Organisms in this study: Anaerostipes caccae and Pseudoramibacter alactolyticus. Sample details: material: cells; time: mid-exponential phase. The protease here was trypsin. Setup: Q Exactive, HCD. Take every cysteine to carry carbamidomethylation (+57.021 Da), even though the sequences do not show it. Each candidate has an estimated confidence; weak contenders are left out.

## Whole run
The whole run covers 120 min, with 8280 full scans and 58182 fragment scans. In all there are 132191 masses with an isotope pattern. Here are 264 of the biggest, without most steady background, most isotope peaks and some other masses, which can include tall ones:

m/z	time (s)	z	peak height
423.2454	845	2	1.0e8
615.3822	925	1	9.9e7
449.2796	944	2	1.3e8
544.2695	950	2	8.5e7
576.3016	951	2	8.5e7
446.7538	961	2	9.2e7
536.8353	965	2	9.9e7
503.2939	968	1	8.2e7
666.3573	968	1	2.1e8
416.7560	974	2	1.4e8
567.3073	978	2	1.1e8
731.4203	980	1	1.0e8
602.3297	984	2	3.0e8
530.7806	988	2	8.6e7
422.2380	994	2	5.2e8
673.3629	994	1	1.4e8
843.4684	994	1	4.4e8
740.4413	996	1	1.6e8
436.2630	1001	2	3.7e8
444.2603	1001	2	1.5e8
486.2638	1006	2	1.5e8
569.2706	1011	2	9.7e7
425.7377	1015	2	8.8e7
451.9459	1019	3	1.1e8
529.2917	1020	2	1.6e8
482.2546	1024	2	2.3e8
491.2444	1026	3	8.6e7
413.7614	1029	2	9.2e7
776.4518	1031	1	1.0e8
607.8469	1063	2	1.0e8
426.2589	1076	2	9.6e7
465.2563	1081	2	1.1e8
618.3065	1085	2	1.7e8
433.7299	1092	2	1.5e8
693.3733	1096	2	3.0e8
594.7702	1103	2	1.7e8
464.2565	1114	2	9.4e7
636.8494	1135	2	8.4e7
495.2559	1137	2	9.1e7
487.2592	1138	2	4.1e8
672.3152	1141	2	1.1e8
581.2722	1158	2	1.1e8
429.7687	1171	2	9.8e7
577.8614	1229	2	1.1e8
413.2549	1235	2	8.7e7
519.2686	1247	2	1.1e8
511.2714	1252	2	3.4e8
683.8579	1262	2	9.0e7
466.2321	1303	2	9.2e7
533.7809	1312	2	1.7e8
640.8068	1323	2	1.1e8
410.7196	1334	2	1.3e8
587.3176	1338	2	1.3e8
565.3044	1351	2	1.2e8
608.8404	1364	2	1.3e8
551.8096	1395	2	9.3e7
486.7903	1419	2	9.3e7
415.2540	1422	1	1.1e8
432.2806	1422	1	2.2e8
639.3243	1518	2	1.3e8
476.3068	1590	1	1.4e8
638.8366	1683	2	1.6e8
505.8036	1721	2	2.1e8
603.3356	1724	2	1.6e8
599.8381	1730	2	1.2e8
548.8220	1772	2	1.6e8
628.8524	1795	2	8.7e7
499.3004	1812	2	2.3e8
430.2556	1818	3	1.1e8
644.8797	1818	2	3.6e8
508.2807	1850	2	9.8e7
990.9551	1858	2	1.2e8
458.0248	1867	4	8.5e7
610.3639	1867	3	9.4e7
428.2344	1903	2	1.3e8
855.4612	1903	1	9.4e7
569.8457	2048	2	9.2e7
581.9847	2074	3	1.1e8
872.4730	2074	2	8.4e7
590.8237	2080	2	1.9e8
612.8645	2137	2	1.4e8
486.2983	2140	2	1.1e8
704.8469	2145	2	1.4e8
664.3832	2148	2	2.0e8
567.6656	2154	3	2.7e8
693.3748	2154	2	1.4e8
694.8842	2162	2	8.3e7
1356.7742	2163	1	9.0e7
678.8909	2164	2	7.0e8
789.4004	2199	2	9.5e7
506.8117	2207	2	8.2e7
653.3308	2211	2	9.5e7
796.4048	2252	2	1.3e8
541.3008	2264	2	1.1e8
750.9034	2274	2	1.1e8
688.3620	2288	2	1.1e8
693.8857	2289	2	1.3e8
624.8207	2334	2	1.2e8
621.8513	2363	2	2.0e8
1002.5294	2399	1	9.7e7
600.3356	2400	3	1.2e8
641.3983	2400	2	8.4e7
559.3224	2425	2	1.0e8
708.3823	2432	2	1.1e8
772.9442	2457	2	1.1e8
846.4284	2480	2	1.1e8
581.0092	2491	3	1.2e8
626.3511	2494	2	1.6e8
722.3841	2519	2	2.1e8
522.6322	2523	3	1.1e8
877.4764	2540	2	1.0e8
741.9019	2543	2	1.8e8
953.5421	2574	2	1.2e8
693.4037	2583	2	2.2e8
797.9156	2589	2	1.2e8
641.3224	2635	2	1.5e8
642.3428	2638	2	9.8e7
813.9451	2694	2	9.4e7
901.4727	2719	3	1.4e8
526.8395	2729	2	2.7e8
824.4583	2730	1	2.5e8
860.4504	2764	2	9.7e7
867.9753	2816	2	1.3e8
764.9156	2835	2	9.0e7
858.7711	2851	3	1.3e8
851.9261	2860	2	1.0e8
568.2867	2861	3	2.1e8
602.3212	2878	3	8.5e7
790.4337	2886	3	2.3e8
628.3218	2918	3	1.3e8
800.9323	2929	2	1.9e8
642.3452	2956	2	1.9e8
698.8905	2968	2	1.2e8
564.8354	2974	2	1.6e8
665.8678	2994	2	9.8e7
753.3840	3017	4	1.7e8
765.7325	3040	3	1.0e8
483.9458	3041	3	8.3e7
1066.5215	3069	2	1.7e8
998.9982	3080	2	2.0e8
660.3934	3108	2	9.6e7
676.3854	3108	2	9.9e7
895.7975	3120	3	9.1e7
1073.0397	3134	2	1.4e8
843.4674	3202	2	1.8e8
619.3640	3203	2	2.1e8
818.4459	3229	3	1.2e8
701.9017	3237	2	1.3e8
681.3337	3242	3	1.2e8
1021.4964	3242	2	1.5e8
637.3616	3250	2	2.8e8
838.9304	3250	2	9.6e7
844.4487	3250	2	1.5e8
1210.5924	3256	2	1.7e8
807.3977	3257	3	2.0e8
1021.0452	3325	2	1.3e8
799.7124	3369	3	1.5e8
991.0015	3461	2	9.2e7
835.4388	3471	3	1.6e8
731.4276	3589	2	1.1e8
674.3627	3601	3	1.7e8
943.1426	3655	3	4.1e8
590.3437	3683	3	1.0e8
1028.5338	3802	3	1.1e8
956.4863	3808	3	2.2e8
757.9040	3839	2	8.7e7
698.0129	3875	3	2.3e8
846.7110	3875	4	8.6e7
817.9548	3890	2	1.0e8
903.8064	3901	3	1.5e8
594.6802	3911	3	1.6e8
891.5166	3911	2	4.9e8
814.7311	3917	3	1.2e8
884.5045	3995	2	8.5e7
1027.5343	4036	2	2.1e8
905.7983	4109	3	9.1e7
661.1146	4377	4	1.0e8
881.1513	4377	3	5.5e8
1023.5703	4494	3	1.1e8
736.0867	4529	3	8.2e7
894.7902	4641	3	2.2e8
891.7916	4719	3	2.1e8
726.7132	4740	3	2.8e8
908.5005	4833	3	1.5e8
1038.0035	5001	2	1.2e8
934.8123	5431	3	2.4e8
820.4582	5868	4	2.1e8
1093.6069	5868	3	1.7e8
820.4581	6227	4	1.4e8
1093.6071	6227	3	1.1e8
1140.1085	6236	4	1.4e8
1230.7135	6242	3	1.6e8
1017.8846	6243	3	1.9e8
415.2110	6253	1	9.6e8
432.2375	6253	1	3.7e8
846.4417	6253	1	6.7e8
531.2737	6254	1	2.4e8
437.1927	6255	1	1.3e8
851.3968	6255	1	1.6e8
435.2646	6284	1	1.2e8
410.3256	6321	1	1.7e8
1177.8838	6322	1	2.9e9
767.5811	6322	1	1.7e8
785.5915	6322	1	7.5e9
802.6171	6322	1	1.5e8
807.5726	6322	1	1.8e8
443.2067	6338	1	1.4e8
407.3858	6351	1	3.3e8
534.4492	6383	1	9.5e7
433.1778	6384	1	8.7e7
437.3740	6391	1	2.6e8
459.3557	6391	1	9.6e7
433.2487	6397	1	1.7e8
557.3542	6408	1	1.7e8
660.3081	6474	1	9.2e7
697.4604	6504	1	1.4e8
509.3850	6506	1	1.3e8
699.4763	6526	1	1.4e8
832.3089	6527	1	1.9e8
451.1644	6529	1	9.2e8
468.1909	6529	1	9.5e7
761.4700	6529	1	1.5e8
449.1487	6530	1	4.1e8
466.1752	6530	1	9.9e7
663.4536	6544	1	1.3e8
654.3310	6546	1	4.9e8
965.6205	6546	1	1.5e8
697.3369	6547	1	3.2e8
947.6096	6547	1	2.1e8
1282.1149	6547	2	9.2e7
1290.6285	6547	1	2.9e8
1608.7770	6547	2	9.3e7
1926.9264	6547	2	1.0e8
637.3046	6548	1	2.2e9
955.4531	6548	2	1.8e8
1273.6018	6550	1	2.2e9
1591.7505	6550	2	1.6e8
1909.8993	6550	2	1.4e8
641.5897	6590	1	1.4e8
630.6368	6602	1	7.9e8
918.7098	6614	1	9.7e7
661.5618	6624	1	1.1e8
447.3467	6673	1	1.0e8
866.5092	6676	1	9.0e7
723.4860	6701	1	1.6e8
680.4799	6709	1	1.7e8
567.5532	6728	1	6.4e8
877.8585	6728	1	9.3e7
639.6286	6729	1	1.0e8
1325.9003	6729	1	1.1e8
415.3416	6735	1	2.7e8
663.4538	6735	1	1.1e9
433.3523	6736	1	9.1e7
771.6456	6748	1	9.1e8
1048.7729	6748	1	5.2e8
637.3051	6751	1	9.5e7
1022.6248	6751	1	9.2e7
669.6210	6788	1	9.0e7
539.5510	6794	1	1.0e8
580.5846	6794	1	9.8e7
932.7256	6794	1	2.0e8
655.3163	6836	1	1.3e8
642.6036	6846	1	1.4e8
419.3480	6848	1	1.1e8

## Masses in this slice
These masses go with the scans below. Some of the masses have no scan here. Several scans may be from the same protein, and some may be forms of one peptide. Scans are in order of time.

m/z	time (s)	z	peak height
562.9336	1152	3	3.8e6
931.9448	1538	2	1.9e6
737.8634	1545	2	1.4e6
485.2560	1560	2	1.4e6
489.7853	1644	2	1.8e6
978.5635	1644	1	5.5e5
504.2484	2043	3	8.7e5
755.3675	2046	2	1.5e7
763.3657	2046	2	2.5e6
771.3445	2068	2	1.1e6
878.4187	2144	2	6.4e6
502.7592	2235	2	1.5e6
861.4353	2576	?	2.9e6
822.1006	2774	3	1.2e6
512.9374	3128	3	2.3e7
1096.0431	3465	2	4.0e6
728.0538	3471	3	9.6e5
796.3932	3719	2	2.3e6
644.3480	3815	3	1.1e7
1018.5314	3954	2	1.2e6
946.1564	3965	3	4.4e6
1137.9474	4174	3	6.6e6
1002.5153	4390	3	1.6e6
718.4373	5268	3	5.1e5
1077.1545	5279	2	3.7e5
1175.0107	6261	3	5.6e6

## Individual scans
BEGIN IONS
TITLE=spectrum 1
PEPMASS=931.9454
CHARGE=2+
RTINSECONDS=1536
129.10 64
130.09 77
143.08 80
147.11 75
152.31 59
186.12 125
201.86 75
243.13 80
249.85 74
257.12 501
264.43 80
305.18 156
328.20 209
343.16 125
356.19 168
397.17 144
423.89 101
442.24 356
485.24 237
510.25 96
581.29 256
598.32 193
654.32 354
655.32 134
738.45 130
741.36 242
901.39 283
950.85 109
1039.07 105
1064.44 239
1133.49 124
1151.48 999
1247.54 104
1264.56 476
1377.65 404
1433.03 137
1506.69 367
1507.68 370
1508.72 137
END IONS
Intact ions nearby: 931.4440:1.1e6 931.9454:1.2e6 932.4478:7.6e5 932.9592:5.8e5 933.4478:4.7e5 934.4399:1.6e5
Putative peptide: no peptide assigned

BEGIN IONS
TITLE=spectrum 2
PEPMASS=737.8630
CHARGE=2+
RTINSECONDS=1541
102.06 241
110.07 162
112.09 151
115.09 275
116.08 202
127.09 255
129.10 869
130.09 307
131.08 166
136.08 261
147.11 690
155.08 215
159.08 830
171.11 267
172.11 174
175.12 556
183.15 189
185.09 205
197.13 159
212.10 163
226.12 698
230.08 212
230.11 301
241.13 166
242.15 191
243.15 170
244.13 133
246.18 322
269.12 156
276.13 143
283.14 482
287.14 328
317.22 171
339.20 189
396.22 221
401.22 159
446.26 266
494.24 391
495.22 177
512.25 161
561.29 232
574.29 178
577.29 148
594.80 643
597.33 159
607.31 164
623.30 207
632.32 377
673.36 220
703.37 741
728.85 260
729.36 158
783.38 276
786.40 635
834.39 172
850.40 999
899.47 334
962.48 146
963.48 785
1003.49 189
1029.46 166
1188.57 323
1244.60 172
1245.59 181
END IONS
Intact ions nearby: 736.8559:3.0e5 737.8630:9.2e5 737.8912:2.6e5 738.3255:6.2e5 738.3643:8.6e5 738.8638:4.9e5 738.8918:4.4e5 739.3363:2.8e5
Putative peptide: TGAGPQIM(+15.99)AADEAVK
Match confidence: confident, 99%
From: BMC domain protein (HMP0721_2479, E6MKE3)
Marked peaks: 850.40 y8+; 129.10 y1-H2O+; 159.08 b2+; 963.48 y9+; 703.37 y7+; 226.12 int PQ; 147.11 y1+; 594.80 y11++; 786.40 y8-CH4SO+; 283.14 int GPQ; 494.24 b6-H2O+; 632.32 y6+; 287.14 b4+; 246.18 y2+; 130.09 y1-NH3+; 230.11 b3+; 171.11 int AV; 446.26 y4+; 728.85 prec-H2O++; 127.09 int GP-CO; 102.06 immonium E; 561.29 y5+; 396.22 int GPQI; 155.08 int GP; 623.30 y12++; 242.15 int QI; 339.20 int PQI; 1245.59 y12+; 495.22 b6-NH3+; 317.22 y3+; 1029.46 b11+; 131.08 a2+; 607.31 b7-H2O+; 212.10 b3-H2O+; 512.25 b6+; 269.12 b4-H2O+

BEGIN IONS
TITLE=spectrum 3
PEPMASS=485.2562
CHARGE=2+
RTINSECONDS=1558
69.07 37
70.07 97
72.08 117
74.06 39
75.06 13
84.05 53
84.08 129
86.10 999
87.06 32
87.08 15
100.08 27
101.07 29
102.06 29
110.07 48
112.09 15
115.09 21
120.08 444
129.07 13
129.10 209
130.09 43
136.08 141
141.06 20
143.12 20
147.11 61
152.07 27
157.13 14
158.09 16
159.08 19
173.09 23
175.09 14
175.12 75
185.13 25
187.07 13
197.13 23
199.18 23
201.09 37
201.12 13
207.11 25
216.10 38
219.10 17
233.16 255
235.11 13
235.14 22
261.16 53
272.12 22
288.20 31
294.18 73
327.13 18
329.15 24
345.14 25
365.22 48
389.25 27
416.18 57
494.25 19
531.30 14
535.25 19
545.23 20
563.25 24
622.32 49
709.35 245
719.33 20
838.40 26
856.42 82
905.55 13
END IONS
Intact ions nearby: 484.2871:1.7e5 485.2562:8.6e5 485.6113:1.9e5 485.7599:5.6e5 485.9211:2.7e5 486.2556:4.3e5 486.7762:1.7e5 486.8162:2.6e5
Putative peptide: IFSGAEAFK
Match confidence: confident, 98%
From: Alanine--tRNA ligase (alaS, E6MG87)
Marked peaks: 86.10 immonium L/I; 120.08 immonium F; 233.16 a2+; 709.35 y7+; 129.10 y1-H2O+; 84.08 immonium K-NH3; 856.42 y8+; 294.18 y2+; 147.11 y1+; 261.16 b2+; 84.05 immonium E-H2O; 622.32 y6+; 365.22 y3+; 130.09 y1-NH3+; 216.10 int SGA; 201.09 int AE; 101.07 int GA-CO; 102.06 immonium E; 838.40 y8-H2O+; 345.14 int SGAE; 207.11 int FS-CO; 329.15 int GAEA; 173.09 int AE-CO; 272.12 int AEA; 129.07 int GA; 235.11 int FS

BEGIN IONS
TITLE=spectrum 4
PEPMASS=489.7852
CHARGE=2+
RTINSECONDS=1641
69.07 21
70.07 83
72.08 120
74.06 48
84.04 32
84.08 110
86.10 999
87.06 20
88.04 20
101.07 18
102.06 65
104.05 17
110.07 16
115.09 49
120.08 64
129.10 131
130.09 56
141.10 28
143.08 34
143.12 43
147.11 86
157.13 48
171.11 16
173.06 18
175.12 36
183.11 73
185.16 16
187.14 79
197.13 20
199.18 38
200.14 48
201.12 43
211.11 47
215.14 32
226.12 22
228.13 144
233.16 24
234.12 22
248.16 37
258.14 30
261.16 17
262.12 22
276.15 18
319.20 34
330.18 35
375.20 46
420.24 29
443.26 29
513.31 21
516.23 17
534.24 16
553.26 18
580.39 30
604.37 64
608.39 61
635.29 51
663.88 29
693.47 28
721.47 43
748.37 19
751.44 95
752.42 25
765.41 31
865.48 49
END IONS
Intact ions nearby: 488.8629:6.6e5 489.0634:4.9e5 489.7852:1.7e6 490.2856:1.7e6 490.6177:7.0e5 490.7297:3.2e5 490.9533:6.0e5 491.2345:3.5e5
Putative peptide: INFIATATK
Match confidence: probable, 95%
From: Alanine--tRNA ligase (alaS, E6MG87)
Marked peaks: 86.10 immonium L/I; 228.13 b2+; 129.10 y1-H2O+; 84.08 immonium K-NH3; 751.44 y7+; 147.11 y1+; 604.37 y6+; 120.08 immonium F; 130.09 y1-NH3+; 865.48 y8+; 200.14 a2+; 74.06 immonium T; 211.11 b2-NH3+; 375.20 b3+; 248.16 y2+; 319.20 y3+; 420.24 y4+; 233.16 int FI-CO; 262.12 int NF; 234.12 int NF-CO; 87.06 immonium N; 261.16 int FI

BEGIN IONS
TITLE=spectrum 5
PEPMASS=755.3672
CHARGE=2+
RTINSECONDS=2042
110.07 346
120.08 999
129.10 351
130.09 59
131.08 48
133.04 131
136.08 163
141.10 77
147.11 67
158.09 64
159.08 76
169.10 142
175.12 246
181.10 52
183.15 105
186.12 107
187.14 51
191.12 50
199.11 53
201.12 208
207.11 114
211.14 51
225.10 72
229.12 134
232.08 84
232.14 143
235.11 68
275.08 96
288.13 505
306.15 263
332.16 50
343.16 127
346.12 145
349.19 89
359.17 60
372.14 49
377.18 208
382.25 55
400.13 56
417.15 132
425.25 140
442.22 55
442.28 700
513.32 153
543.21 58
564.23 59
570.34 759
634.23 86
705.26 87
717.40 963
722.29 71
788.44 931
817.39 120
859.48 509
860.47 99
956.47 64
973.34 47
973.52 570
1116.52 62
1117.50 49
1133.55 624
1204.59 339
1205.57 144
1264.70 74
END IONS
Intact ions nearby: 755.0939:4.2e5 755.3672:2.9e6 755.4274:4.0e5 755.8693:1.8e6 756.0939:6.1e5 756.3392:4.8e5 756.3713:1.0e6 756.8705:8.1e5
Putative peptide: ASFACNAAFGAPIGR
Match confidence: confident, 99%
From: BMC domain protein (HMP0721_2479, E6MKE3)
Marked peaks: 120.08 immonium F; 717.40 y7+; 788.44 y8+; 570.34 y6+; 442.28 y4+; 1133.55 y11+; 973.52 y10+; 859.48 y9+; 288.13 b3-H2O+; 1204.59 y12+; 306.15 b3+; 175.12 y1+; 377.18 b4+; 513.32 y5+; 346.12 int ACN; 232.14 y2+; 169.10 int AP; 425.25 y4-NH3+; 417.15 int ACNA; 133.04 immonium C(cam); 207.11 int SF-CO; 183.15 int PI-CO; 275.08 int CN; 349.19 a4+; 705.26 b7-NH3+; 634.23 b6-NH3+; 232.08 int AC; 141.10 int AP-CO; 159.08 b2+; 722.29 b7+; 235.11 int SF; 158.09 y1-NH3+; 1116.52 y11-NH3+; 359.17 b4-H2O+; 211.14 int PI; 131.08 a2+

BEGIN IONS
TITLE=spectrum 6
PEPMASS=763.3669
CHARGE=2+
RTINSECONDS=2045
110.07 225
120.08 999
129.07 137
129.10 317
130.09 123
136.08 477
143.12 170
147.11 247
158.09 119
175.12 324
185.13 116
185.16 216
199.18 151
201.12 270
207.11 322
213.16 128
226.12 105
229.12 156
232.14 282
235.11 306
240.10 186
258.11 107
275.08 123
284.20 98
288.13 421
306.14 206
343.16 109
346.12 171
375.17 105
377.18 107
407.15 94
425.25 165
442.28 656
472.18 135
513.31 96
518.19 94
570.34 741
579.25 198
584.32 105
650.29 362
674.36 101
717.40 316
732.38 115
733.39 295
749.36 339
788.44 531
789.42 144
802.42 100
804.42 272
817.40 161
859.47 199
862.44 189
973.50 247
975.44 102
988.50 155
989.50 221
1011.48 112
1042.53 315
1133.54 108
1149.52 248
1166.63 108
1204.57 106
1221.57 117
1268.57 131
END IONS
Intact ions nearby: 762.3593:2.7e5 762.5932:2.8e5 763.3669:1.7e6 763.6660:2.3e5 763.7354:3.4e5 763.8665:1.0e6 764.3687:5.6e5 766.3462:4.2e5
Putative peptide: unassigned

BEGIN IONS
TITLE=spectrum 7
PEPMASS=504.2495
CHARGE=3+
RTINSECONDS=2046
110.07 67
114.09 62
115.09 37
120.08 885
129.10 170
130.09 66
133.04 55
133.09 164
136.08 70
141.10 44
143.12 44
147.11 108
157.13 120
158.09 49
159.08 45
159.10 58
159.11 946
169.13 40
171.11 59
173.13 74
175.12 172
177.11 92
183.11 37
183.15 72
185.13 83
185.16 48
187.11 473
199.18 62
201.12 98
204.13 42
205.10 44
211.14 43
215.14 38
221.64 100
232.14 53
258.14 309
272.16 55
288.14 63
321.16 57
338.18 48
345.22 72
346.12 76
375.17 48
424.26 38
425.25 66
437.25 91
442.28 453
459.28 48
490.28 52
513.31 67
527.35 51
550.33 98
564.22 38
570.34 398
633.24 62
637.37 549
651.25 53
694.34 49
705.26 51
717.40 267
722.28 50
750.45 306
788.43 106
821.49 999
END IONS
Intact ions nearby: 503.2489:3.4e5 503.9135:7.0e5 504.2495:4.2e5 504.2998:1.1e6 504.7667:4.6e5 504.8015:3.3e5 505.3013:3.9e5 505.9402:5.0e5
Putative peptide: ASFACNAAFGAPIGR with an M+1 precursor
Match confidence: confident, 99%
From: BMC domain protein (HMP0721_2479, E6MKE3)
Marked peaks: 120.08 immonium F; 442.28 y4+; 570.34 y6+; 717.40 y7+; 175.12 y1+; 788.43 y8+; 221.64 y4++; 346.12 int ACN; 345.22 y3+; 513.31 y5+; 425.25 y4-NH3+; 288.14 b3-H2O+; 633.24 b6-H2O+; 133.04 immonium C(cam); 232.14 y2+; 651.25 b6+; 705.26 b7-NH3+; 722.28 b7+; 158.09 y1-NH3+; 159.08 b2+

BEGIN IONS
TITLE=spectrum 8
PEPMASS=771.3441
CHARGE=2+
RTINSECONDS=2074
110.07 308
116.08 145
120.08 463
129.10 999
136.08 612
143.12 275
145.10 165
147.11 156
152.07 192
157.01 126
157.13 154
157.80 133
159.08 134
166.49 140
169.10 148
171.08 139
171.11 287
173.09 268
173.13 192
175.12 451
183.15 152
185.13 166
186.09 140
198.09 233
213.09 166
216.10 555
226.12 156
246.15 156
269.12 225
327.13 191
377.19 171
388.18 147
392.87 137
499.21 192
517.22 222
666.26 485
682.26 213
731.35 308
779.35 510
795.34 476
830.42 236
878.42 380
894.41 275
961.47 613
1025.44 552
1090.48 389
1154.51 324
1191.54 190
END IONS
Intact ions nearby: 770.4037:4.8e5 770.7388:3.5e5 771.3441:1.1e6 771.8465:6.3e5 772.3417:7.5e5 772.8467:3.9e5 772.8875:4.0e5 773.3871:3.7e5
Putative peptide: ATNTEM(+15.99)VICEMAR
Match confidence: confident, 98%
From: BMC domain protein (HMP0721_2479, E6MKE3)
Marked peaks: 1025.44 y8+; 779.35 y6+; 666.26 y5+; 175.12 y1+; 878.42 y7+; 1154.51 y9+; 173.09 b2+; 269.12 b3-H2O+; 517.22 b5+; 499.21 b5-H2O+; 1191.54 y10-CH4SO+; 377.19 y3+; 145.10 a2+; 246.15 y2+; 388.18 b4+

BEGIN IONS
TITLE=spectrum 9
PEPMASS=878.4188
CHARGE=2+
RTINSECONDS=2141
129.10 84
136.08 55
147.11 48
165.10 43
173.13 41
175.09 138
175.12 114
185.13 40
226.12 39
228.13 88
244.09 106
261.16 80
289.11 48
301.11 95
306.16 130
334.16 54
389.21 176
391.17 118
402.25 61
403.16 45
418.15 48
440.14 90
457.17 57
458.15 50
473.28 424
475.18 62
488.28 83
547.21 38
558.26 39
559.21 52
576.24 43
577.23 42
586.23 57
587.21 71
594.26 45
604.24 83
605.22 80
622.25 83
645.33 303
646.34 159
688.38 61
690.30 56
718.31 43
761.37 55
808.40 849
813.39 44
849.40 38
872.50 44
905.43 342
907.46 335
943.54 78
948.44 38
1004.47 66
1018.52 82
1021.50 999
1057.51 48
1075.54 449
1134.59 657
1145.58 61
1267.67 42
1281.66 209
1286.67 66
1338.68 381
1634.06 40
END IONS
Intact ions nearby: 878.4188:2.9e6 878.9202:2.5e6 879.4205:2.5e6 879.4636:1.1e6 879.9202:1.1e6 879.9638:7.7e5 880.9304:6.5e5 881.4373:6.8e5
Putative peptide: SSNEGFINVYGDAGAVR
Match confidence: confident, 99%
From: BMC domain protein (HMP0721_2479, E6MKE3)
Marked peaks: 1021.50 y10+; 808.40 y8+; 1134.59 y11+; 473.28 y5+; 1338.68 y13+; 907.46 y9+; 645.33 y7+; 1281.66 y12+; 175.12 y1+; 244.09 int NE; 301.11 int NEG; 228.13 int IN; 622.25 b6+; 604.24 b6-H2O+; 605.22 b6-NH3+; 1004.47 y10-NH3+; 475.18 b5+; 402.25 y4+; 457.17 b5-H2O+; 136.08 immonium Y; 458.15 b5-NH3+; 289.11 b3+; 418.15 b4+; 718.31 b7-NH3+; 948.44 b9+

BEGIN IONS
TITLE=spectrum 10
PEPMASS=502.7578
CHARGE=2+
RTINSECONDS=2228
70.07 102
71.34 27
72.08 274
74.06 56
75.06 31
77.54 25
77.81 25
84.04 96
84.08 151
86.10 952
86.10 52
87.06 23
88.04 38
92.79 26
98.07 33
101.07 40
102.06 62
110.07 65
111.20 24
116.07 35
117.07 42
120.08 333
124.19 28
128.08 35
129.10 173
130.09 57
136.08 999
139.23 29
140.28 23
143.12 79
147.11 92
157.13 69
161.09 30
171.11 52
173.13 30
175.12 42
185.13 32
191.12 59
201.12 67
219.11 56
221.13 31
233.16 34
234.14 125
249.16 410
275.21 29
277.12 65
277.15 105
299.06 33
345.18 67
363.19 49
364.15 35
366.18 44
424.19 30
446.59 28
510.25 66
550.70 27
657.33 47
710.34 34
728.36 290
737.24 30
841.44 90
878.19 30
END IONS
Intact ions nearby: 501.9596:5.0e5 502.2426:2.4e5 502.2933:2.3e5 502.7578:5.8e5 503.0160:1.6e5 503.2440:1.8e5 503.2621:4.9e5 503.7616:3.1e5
Putative peptide: YLAFFESK
Match confidence: confident, 99%
From: Alanine--tRNA ligase (alaS, E6MG87)
Marked peaks: 136.08 immonium Y; 86.10 immonium L/I; 249.16 a2+; 120.08 immonium F; 728.36 y6+; 129.10 y1-H2O+; 84.08 immonium K-NH3; 234.14 y2+; 277.15 b2+; 84.04 immonium E-H2O; 147.11 y1+; 841.44 y7+; 157.13 int LA-CO; 345.18 y3-H2O+; 510.25 y4+; 277.12 int FE; 102.06 immonium E; 191.12 int AF-CO; 130.09 y1-NH3+; 219.11 int AF; 363.19 y3+; 657.33 y5+; 366.18 int AFF; 364.15 int FES; 710.34 y6-H2O+; 185.13 int LA; 424.19 int FFE

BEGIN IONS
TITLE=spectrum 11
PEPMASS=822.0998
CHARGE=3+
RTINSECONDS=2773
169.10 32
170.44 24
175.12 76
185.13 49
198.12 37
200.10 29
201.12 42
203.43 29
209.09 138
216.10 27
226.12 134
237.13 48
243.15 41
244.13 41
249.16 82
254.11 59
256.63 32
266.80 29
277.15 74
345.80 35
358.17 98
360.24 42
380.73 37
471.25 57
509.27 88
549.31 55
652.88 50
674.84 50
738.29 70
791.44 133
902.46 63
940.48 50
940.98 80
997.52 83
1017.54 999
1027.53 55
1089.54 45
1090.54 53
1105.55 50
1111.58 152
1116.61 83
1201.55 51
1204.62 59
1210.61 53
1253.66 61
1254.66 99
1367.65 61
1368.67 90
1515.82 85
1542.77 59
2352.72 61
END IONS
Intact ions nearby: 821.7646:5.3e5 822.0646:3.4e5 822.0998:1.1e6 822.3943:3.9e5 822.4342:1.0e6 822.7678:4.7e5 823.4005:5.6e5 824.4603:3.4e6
Putative peptide: NKDIIINHFDHVPELEFNLR with an M+1 precursor
Match confidence: probable, 95%
From: UTP--glucose-1-phosphate uridylyltransferase (galU, E6MIH4)
Marked peaks: 1017.54 y8+; 226.12 b2-NH3+; 791.44 y6+; 1254.66 y10+ 13C; 358.17 b3+; 1368.67 y11+; 509.27 y8++; 1116.61 y9+; 940.98 y15++ 13C; 175.12 y1+; 902.46 y7-H2O+; 1253.66 y10+; 471.25 b4+; 549.31 y4+; 1210.61 b10+; 940.48 y15++; 237.13 int HV; 243.15 b2+; 244.13 int KD

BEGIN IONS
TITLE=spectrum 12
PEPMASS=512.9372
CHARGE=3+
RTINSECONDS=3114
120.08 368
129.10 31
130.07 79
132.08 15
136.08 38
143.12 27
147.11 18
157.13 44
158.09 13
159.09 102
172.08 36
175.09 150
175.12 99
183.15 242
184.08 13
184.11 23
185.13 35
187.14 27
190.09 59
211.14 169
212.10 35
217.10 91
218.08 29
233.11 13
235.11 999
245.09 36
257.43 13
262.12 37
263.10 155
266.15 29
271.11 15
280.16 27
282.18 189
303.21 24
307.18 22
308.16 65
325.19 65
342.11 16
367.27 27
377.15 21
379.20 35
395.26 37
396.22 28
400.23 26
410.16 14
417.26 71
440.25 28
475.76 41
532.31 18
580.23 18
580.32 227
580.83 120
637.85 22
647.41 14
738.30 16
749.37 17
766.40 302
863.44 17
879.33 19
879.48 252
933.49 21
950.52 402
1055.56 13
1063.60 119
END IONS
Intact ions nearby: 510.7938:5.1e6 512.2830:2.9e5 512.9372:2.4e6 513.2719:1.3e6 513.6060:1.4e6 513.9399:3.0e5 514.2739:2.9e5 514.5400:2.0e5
Putative peptide: unknown

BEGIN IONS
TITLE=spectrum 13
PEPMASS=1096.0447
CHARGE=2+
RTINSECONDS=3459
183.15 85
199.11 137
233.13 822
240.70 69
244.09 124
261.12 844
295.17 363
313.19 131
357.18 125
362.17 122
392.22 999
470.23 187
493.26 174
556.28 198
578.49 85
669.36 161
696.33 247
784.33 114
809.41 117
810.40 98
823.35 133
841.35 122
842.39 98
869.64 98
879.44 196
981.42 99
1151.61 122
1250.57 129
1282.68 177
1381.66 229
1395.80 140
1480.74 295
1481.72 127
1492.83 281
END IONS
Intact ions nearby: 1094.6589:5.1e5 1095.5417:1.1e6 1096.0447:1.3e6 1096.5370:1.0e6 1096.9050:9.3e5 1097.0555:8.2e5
Putative peptide: DAGIQALSALGGPCPSTTTPYI with an M+1 precursor
Match confidence: probable, 90%
From: BMC domain protein (HMP0721_2479, E6MKE3)
Marked peaks: 392.22 y3+; 295.17 y2+; 556.28 b6+; 879.44 y8+; 493.26 y4+; 669.36 b7+; 1250.57 y12+; 357.18 b4+; 244.09 b3+; 362.17 int TPY; 1151.61 b13+; 809.41 b9-H2O+; 810.40 b9-NH3+

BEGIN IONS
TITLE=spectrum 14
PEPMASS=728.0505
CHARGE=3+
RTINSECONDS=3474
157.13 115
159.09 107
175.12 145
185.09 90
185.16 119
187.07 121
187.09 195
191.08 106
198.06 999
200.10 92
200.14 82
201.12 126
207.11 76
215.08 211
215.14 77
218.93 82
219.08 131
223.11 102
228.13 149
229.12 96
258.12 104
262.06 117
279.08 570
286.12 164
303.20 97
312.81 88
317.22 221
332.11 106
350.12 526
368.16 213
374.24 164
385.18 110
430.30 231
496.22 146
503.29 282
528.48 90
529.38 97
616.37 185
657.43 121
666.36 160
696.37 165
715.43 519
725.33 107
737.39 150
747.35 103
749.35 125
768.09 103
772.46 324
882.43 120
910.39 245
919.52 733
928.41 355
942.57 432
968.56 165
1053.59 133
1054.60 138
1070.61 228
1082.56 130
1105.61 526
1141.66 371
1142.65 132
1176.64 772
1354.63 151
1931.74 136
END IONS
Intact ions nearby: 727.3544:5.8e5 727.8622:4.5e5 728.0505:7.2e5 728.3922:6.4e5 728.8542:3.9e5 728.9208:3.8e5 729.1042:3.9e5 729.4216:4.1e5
Putative peptide: QQQAGSAAGEIAQNIVEIAGVK
Match confidence: probable, 90%
From: Alanine--tRNA ligase (alaS, E6MG87)
Marked peaks: 715.43 y7+; 942.57 y9+; 1141.66 y11+; 928.41 b10+; 910.39 b10-H2O+; 1070.61 y10+; 368.16 b3-NH3+; 616.37 y6+; 374.24 y4+; 1354.63 b14+; 228.13 int AGV; 496.22 b5-NH3+; 1054.60 y10-NH3+ 13C; 1053.59 y10-NH3+; 385.18 b3+; 725.33 b8-NH3+; 303.20 y3+; 200.10 int AAG

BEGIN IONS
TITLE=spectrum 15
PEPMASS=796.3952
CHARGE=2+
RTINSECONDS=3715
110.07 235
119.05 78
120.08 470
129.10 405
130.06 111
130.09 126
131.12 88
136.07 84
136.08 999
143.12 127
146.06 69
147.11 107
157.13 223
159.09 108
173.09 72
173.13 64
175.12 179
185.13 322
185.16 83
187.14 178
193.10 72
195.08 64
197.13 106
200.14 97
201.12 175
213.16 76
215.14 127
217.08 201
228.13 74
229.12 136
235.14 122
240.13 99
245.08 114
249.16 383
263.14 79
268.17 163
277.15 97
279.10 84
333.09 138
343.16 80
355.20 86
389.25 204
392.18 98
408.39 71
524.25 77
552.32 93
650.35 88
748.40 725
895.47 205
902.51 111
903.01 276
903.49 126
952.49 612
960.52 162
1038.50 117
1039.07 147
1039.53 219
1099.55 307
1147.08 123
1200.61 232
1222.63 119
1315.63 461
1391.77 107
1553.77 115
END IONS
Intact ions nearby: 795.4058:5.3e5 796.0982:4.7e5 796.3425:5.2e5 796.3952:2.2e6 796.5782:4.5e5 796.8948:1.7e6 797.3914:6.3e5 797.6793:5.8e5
Putative peptide: LYDTFGFPFDLTR
Match confidence: confident, 99%
From: Alanine--tRNA ligase (alaS, E6MG87)
Marked peaks: 136.08 immonium Y; 748.40 y6+; 952.49 y8+; 120.08 immonium F; 1315.63 y11+; 249.16 a2+; 1099.55 y9+; 1200.61 y10+; 895.47 y7+; 389.25 y3+; 217.08 int DT; 175.12 y1+; 187.14 int LT-CO; 201.12 int DL-CO; 229.12 int DL; 215.14 int LT; 197.13 int LT-H2O; 392.18 b3+; 277.15 b2+; 279.10 int YD

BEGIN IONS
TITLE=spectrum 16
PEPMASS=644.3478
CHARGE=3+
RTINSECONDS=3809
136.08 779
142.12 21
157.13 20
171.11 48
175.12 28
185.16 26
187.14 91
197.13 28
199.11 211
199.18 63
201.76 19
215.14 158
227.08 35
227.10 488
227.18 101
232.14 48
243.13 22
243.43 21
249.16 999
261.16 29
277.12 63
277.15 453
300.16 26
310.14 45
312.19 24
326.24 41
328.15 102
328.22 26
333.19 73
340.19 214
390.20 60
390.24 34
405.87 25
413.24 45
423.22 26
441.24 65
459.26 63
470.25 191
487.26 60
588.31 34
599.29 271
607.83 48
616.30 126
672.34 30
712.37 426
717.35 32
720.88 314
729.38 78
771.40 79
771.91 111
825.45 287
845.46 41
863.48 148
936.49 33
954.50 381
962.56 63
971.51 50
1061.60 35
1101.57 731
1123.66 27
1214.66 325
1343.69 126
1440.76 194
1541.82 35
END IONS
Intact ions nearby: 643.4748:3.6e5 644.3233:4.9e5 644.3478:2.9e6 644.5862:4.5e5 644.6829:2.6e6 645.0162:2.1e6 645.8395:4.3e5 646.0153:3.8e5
Putative peptide: YIITPEIFEILEHTGR
Match confidence: confident, 99%
From: UTP--glucose-1-phosphate uridylyltransferase (galU, E6MIH4)
Marked peaks: 249.16 a2+; 136.08 immonium Y; 1101.57 y9+; 227.10 int PE; 277.15 b2+; 712.37 y6+; 954.50 y8+; 1214.66 y10+; 720.88 y12++; 825.45 y7+; 599.29 y5+; 340.19 int PEI; 199.11 int TP; 1440.76 y12+; 470.25 y4+; 215.14 int IT; 616.30 int PEIFE; 1343.69 y11+; 771.91 y13++ 13C; 328.15 int TPE; 227.18 int II; 187.14 int IT-CO; 771.40 y13++; 729.38 int PEIFEI; 333.19 y3+; 441.24 int ITPE; 199.18 int II-CO; 277.12 int FE; 390.20 int EIF; 487.26 int PEIF; 171.11 int TP-CO; 232.14 y2+; 607.83 y10++; 310.14 int TPE-H2O; 413.24 y7++; 1541.82 y13+; 390.24 b3+; 936.49 y8-H2O+; 672.34 y11++; 261.16 int IF; 175.12 y1+; 197.13 int IT-H2O; 328.22 int IIT; 312.19 int ITP; 243.13 int EI

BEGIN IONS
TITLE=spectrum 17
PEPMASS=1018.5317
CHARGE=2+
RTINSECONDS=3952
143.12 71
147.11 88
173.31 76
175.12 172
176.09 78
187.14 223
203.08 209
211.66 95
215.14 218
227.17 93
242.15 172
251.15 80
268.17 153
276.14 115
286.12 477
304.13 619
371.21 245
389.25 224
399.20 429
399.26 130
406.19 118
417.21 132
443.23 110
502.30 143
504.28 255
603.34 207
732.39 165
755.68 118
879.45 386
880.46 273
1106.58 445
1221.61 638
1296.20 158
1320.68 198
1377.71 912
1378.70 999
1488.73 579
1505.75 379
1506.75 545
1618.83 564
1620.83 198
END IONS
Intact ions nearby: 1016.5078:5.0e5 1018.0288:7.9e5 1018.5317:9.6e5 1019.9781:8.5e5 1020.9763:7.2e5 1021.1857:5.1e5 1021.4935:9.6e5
Putative peptide: MATILQGVDNIFEVDTIR with an M+1 precursor
Match confidence: confident, 99%
From: Alanine--tRNA ligase (alaS, E6MG87)
Marked peaks: 1378.70 y12+ 13C; 1377.71 y12+; 1221.61 y10+; 304.13 b3+; 1488.73 y13-NH3+; 1618.83 y14+; 1506.75 y13+ 13C; 286.12 b3-H2O+; 1106.58 y9+; 399.20 b4-H2O+; 879.45 y7+; 1505.75 y13+; 504.28 y4+; 389.25 y3+; 187.14 int TI-CO; 215.14 int TI; 203.08 b2+; 603.34 y5+; 1320.68 y11+; 175.12 y1+; 242.15 int LQ; 732.39 y6+; 417.21 b4+; 399.26 int ATIL; 276.14 a3+; 227.17 int IL

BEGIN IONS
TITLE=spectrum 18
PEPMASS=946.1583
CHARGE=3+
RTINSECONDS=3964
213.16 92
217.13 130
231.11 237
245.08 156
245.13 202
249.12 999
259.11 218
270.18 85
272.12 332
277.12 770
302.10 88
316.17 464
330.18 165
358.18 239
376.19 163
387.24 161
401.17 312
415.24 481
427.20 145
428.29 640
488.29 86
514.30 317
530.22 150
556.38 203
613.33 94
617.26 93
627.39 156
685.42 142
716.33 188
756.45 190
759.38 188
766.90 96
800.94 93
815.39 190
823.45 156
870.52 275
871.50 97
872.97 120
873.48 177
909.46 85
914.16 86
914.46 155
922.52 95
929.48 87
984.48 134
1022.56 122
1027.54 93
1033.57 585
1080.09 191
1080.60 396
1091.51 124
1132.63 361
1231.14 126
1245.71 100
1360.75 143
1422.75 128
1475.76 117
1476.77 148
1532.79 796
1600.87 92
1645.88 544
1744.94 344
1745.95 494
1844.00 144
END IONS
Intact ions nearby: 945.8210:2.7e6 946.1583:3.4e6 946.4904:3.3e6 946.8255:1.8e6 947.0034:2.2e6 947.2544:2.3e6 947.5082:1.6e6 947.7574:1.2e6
Putative peptide: EFVGDEPFAVVLGDDIVYNAEKPALK with an M+1 precursor
Match confidence: confident, 99%
From: UTP--glucose-1-phosphate uridylyltransferase (galU, E6MIH4)
Marked peaks: 249.12 a2+; 1532.79 y14+; 277.12 b2+; 428.29 y4+; 1033.57 y9+; 1645.88 y15+; 1745.95 y16+ 13C; 415.24 int PFAV; 316.17 int PFA; 1080.60 y20++ 13C; 1132.63 y10+; 1744.94 y16+; 272.12 int VGD; 514.30 int PFAVV; 401.17 int VGDE; 870.52 y8+; 358.18 b3-H2O+; 259.11 b2-H2O+; 556.38 y5+; 245.13 int PF; 1080.09 y20++; 756.45 y7+; 873.48 y16++ 13C; 376.19 b3+; 823.45 y15++; 627.39 int PFAVVL; 245.08 int DE; 530.22 b5-H2O+; 1476.77 y13+ 13C; 1844.00 y17+; 1360.75 y12+; 685.42 y6+; 217.13 int PF-CO; 1091.51 b10+; 1022.56 y19-H2O++; 872.97 y16++; 1475.76 y13+; 1245.71 y11+; 766.90 y14++; 922.52 y17++; 213.16 int VL; 302.10 int GDE; 270.18 y5-NH3++

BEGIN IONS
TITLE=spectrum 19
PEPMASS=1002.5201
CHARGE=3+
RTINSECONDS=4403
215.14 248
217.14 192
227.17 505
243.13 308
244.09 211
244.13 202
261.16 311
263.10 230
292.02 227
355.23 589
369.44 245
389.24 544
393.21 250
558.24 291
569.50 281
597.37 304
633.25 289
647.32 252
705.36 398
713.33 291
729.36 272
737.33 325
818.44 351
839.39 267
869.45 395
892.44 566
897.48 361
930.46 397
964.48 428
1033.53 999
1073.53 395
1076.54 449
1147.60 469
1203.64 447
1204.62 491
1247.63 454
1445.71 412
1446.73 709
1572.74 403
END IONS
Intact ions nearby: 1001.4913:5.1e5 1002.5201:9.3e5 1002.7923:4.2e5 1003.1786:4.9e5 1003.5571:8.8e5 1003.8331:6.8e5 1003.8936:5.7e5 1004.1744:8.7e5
Putative peptide: IIQIEEERFDATIDQGLSQLNAMLEK with an M+1 precursor
Match confidence: probable, 90%
From: Alanine--tRNA ligase (alaS, E6MG87)
Marked peaks: 1033.53 y9+; 1446.73 y13+; 355.23 b3+; 892.44 b15-H2O++; 389.24 y3+; 227.17 b2+; 1203.64 y11+; 1445.71 b12+; 705.36 y6+; 818.44 y7+; 597.37 b5+

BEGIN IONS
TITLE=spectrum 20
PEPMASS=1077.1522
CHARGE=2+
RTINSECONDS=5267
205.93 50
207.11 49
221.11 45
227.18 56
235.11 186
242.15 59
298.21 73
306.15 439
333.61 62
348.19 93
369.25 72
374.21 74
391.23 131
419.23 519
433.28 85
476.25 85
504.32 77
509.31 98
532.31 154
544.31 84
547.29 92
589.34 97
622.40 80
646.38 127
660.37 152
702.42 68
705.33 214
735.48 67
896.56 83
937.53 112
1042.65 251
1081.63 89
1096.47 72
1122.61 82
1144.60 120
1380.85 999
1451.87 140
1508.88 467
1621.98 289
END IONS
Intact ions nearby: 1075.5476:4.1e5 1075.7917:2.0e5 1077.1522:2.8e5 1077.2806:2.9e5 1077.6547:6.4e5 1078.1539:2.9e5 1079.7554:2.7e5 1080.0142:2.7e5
Putative peptide: AYALILGAPAGIGILISDIALK
Match confidence: probable, 90%
From: BMC domain protein (HMP0721_2479, E6MKE3)
Marked peaks: 1380.85 y14+; 419.23 b4+; 306.15 b3+; 1621.98 y17+; 1042.65 y10+; 235.11 b2+; 532.31 b5+; 1451.87 y15+; 391.23 a4+; 646.38 y6+; 348.19 int YAL; 504.32 a5+; 298.21 int ALI; 702.42 b7+; 242.15 int LGA; 227.18 int LI; 207.11 a2+

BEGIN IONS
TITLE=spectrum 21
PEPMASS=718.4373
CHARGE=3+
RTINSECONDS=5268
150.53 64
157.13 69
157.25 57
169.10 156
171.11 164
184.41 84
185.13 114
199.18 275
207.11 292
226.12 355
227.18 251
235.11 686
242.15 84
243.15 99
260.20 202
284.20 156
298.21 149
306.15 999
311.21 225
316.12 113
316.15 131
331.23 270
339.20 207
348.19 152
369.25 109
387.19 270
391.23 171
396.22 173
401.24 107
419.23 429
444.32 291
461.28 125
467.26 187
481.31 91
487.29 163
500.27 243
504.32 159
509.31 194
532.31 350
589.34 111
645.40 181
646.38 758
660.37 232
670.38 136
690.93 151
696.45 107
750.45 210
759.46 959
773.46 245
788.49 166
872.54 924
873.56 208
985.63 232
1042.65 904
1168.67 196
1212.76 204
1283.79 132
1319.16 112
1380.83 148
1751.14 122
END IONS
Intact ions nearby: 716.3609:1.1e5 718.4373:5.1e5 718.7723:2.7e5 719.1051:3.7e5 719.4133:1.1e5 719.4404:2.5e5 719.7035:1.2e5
The same neutral mass as scan 20, in a different charge state and at about the same time. The peaks in common include scan 20's b2+, b3+, b4+, b5+, y6+, y10+ and y14+.
Putative peptide: AYALILGAPAGIGILISDIALK
Match confidence: confident, 99%
From: BMC domain protein (HMP0721_2479, E6MKE3)
Marked peaks: 306.15 b3+; 759.46 y7+; 872.54 y8+; 1042.65 y10+; 646.38 y6+; 235.11 b2+; 419.23 b4+; 226.12 int GAP; 532.31 b5+; 207.11 a2+; 444.32 y4+; 199.18 int LI-CO; 387.19 int SDIA; 331.23 y3+; 227.18 int LI; 773.46 b8+; 985.63 y9+; 339.20 int LGAP; 1212.76 y12+; 260.20 y2+; 1168.67 b13+; 509.31 int PAGIGI; 645.40 b6+; 396.22 int PAGIG; 391.23 a4+; 171.11 int LG; 504.32 a5+; 284.20 int ILG; 169.10 int AP; 348.19 int YAL; 690.93 y14++; 298.21 int ALI; 1380.83 y14+; 1283.79 y13+; 316.15 int ISD; 461.28 int YALI; 185.13 int AL; 242.15 int LGA; 157.13 int AL-CO

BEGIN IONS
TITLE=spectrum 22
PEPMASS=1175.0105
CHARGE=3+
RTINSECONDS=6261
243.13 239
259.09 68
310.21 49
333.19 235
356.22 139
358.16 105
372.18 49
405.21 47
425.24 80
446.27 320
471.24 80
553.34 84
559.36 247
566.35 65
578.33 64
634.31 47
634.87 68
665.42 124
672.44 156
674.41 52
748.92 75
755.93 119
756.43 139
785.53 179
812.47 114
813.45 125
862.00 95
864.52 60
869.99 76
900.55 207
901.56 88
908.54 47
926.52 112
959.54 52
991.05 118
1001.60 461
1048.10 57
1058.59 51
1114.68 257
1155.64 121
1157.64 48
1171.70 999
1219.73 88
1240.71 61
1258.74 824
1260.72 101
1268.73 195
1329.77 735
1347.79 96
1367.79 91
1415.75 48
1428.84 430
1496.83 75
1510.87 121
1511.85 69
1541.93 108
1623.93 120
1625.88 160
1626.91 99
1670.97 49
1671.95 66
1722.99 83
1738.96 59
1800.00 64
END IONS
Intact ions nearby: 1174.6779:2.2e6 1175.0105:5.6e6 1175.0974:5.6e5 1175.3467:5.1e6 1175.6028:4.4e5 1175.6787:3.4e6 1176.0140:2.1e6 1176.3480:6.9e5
Putative peptide: EILPIVDKPTIQYIVEEIVASGITDILIITGR with an M+1 precursor
Match confidence: confident, 98%
From: UTP--glucose-1-phosphate uridylyltransferase (galU, E6MIH4)
Marked peaks: 1171.70 y11+; 1258.74 y12+; 1329.77 y13+; 1001.60 y9+; 1428.84 y14+; 446.27 y4+; 1114.68 y10+; 559.36 y5+; 243.13 b2+; 333.19 y3+; 900.55 y8+; 785.53 y7+; 672.44 y6+; 356.22 b3+; 756.43 b13++ 13C; 665.42 b6+; 1623.93 b14+; 755.93 b13++; 991.05 b17++; 812.47 b14++; 926.52 b16++; 1541.93 y15+; 358.16 int VEE; 1347.79 b12+; 862.00 b15++; 1219.73 b11+; 553.34 int PIVDK; 425.24 int PIVD; 259.09 int EE; 566.35 b5+; 1800.00 y17+; 1240.71 y12-H2O+; 372.18 int EEI; 1670.97 y16+; 310.21 int PIV; 908.54 b8+; 405.21 int IQY

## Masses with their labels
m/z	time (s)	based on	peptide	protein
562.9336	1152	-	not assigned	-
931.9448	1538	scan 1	not assigned	-
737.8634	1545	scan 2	TGAGPQIM(+15.99)AADEAVK	BMC domain protein (E6MKE3)
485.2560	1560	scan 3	IFSGAEAFK	alaS
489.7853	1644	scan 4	INFIATATK	alaS
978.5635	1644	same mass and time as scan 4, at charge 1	INFIATATK	alaS
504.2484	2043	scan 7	ASFACNAAFGAPIGR with an M+1 precursor	BMC domain protein (E6MKE3)
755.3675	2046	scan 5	ASFACNAAFGAPIGR	BMC domain protein (E6MKE3)
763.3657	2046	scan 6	not assigned	-
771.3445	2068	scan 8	ATNTEM(+15.99)VICEMAR	BMC domain protein (E6MKE3)
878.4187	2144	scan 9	SSNEGFINVYGDAGAVR	BMC domain protein (E6MKE3)
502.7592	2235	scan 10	YLAFFESK	alaS
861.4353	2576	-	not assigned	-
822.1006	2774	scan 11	NKDIIINHFDHVPELEFNLR with an M+1 precursor	galU
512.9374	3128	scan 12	not assigned	-
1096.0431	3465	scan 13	DAGIQALSALGGPCPSTTTPYI with an M+1 precursor	BMC domain protein (E6MKE3)
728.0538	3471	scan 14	QQQAGSAAGEIAQNIVEIAGVK	alaS
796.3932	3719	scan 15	LYDTFGFPFDLTR	alaS
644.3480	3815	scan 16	YIITPEIFEILEHTGR	galU
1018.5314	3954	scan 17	MATILQGVDNIFEVDTIR with an M+1 precursor	alaS
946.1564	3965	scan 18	EFVGDEPFAVVLGDDIVYNAEKPALK with an M+1 precursor	galU
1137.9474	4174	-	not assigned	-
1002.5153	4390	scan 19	IIQIEEERFDATIDQGLSQLNAMLEK with an M+1 precursor	alaS
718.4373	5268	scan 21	AYALILGAPAGIGILISDIALK	BMC domain protein (E6MKE3)
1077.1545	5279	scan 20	AYALILGAPAGIGILISDIALK	BMC domain protein (E6MKE3)
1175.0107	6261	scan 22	EILPIVDKPTIQYIVEEIVASGITDILIITGR with an M+1 precursor	galU

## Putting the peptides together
- Scans 2, 5, 7, 8, 9, 13, 20 and 21: 6 peptides of BMC domain protein (HMP0721_2479, E6MKE3). These scans cover residues 78-105, 161-197, 215-231 and 239-260 of its 260 residues.
- Scans 3, 4, 10, 14, 15, 17 and 19: 7 peptides of Alanine--tRNA ligase (alaS, E6MG87). These scans cover residues 13-20, 231-248, 350-375, 385-406, 756-777 and 817-825 of its 882 residues.
- Scans 11, 16, 18 and 22: 4 peptides of UTP--glucose-1-phosphate uridylyltransferase (galU, E6MIH4). These scans cover residues 29-80, 120-145 and 209-224 of its 290 residues.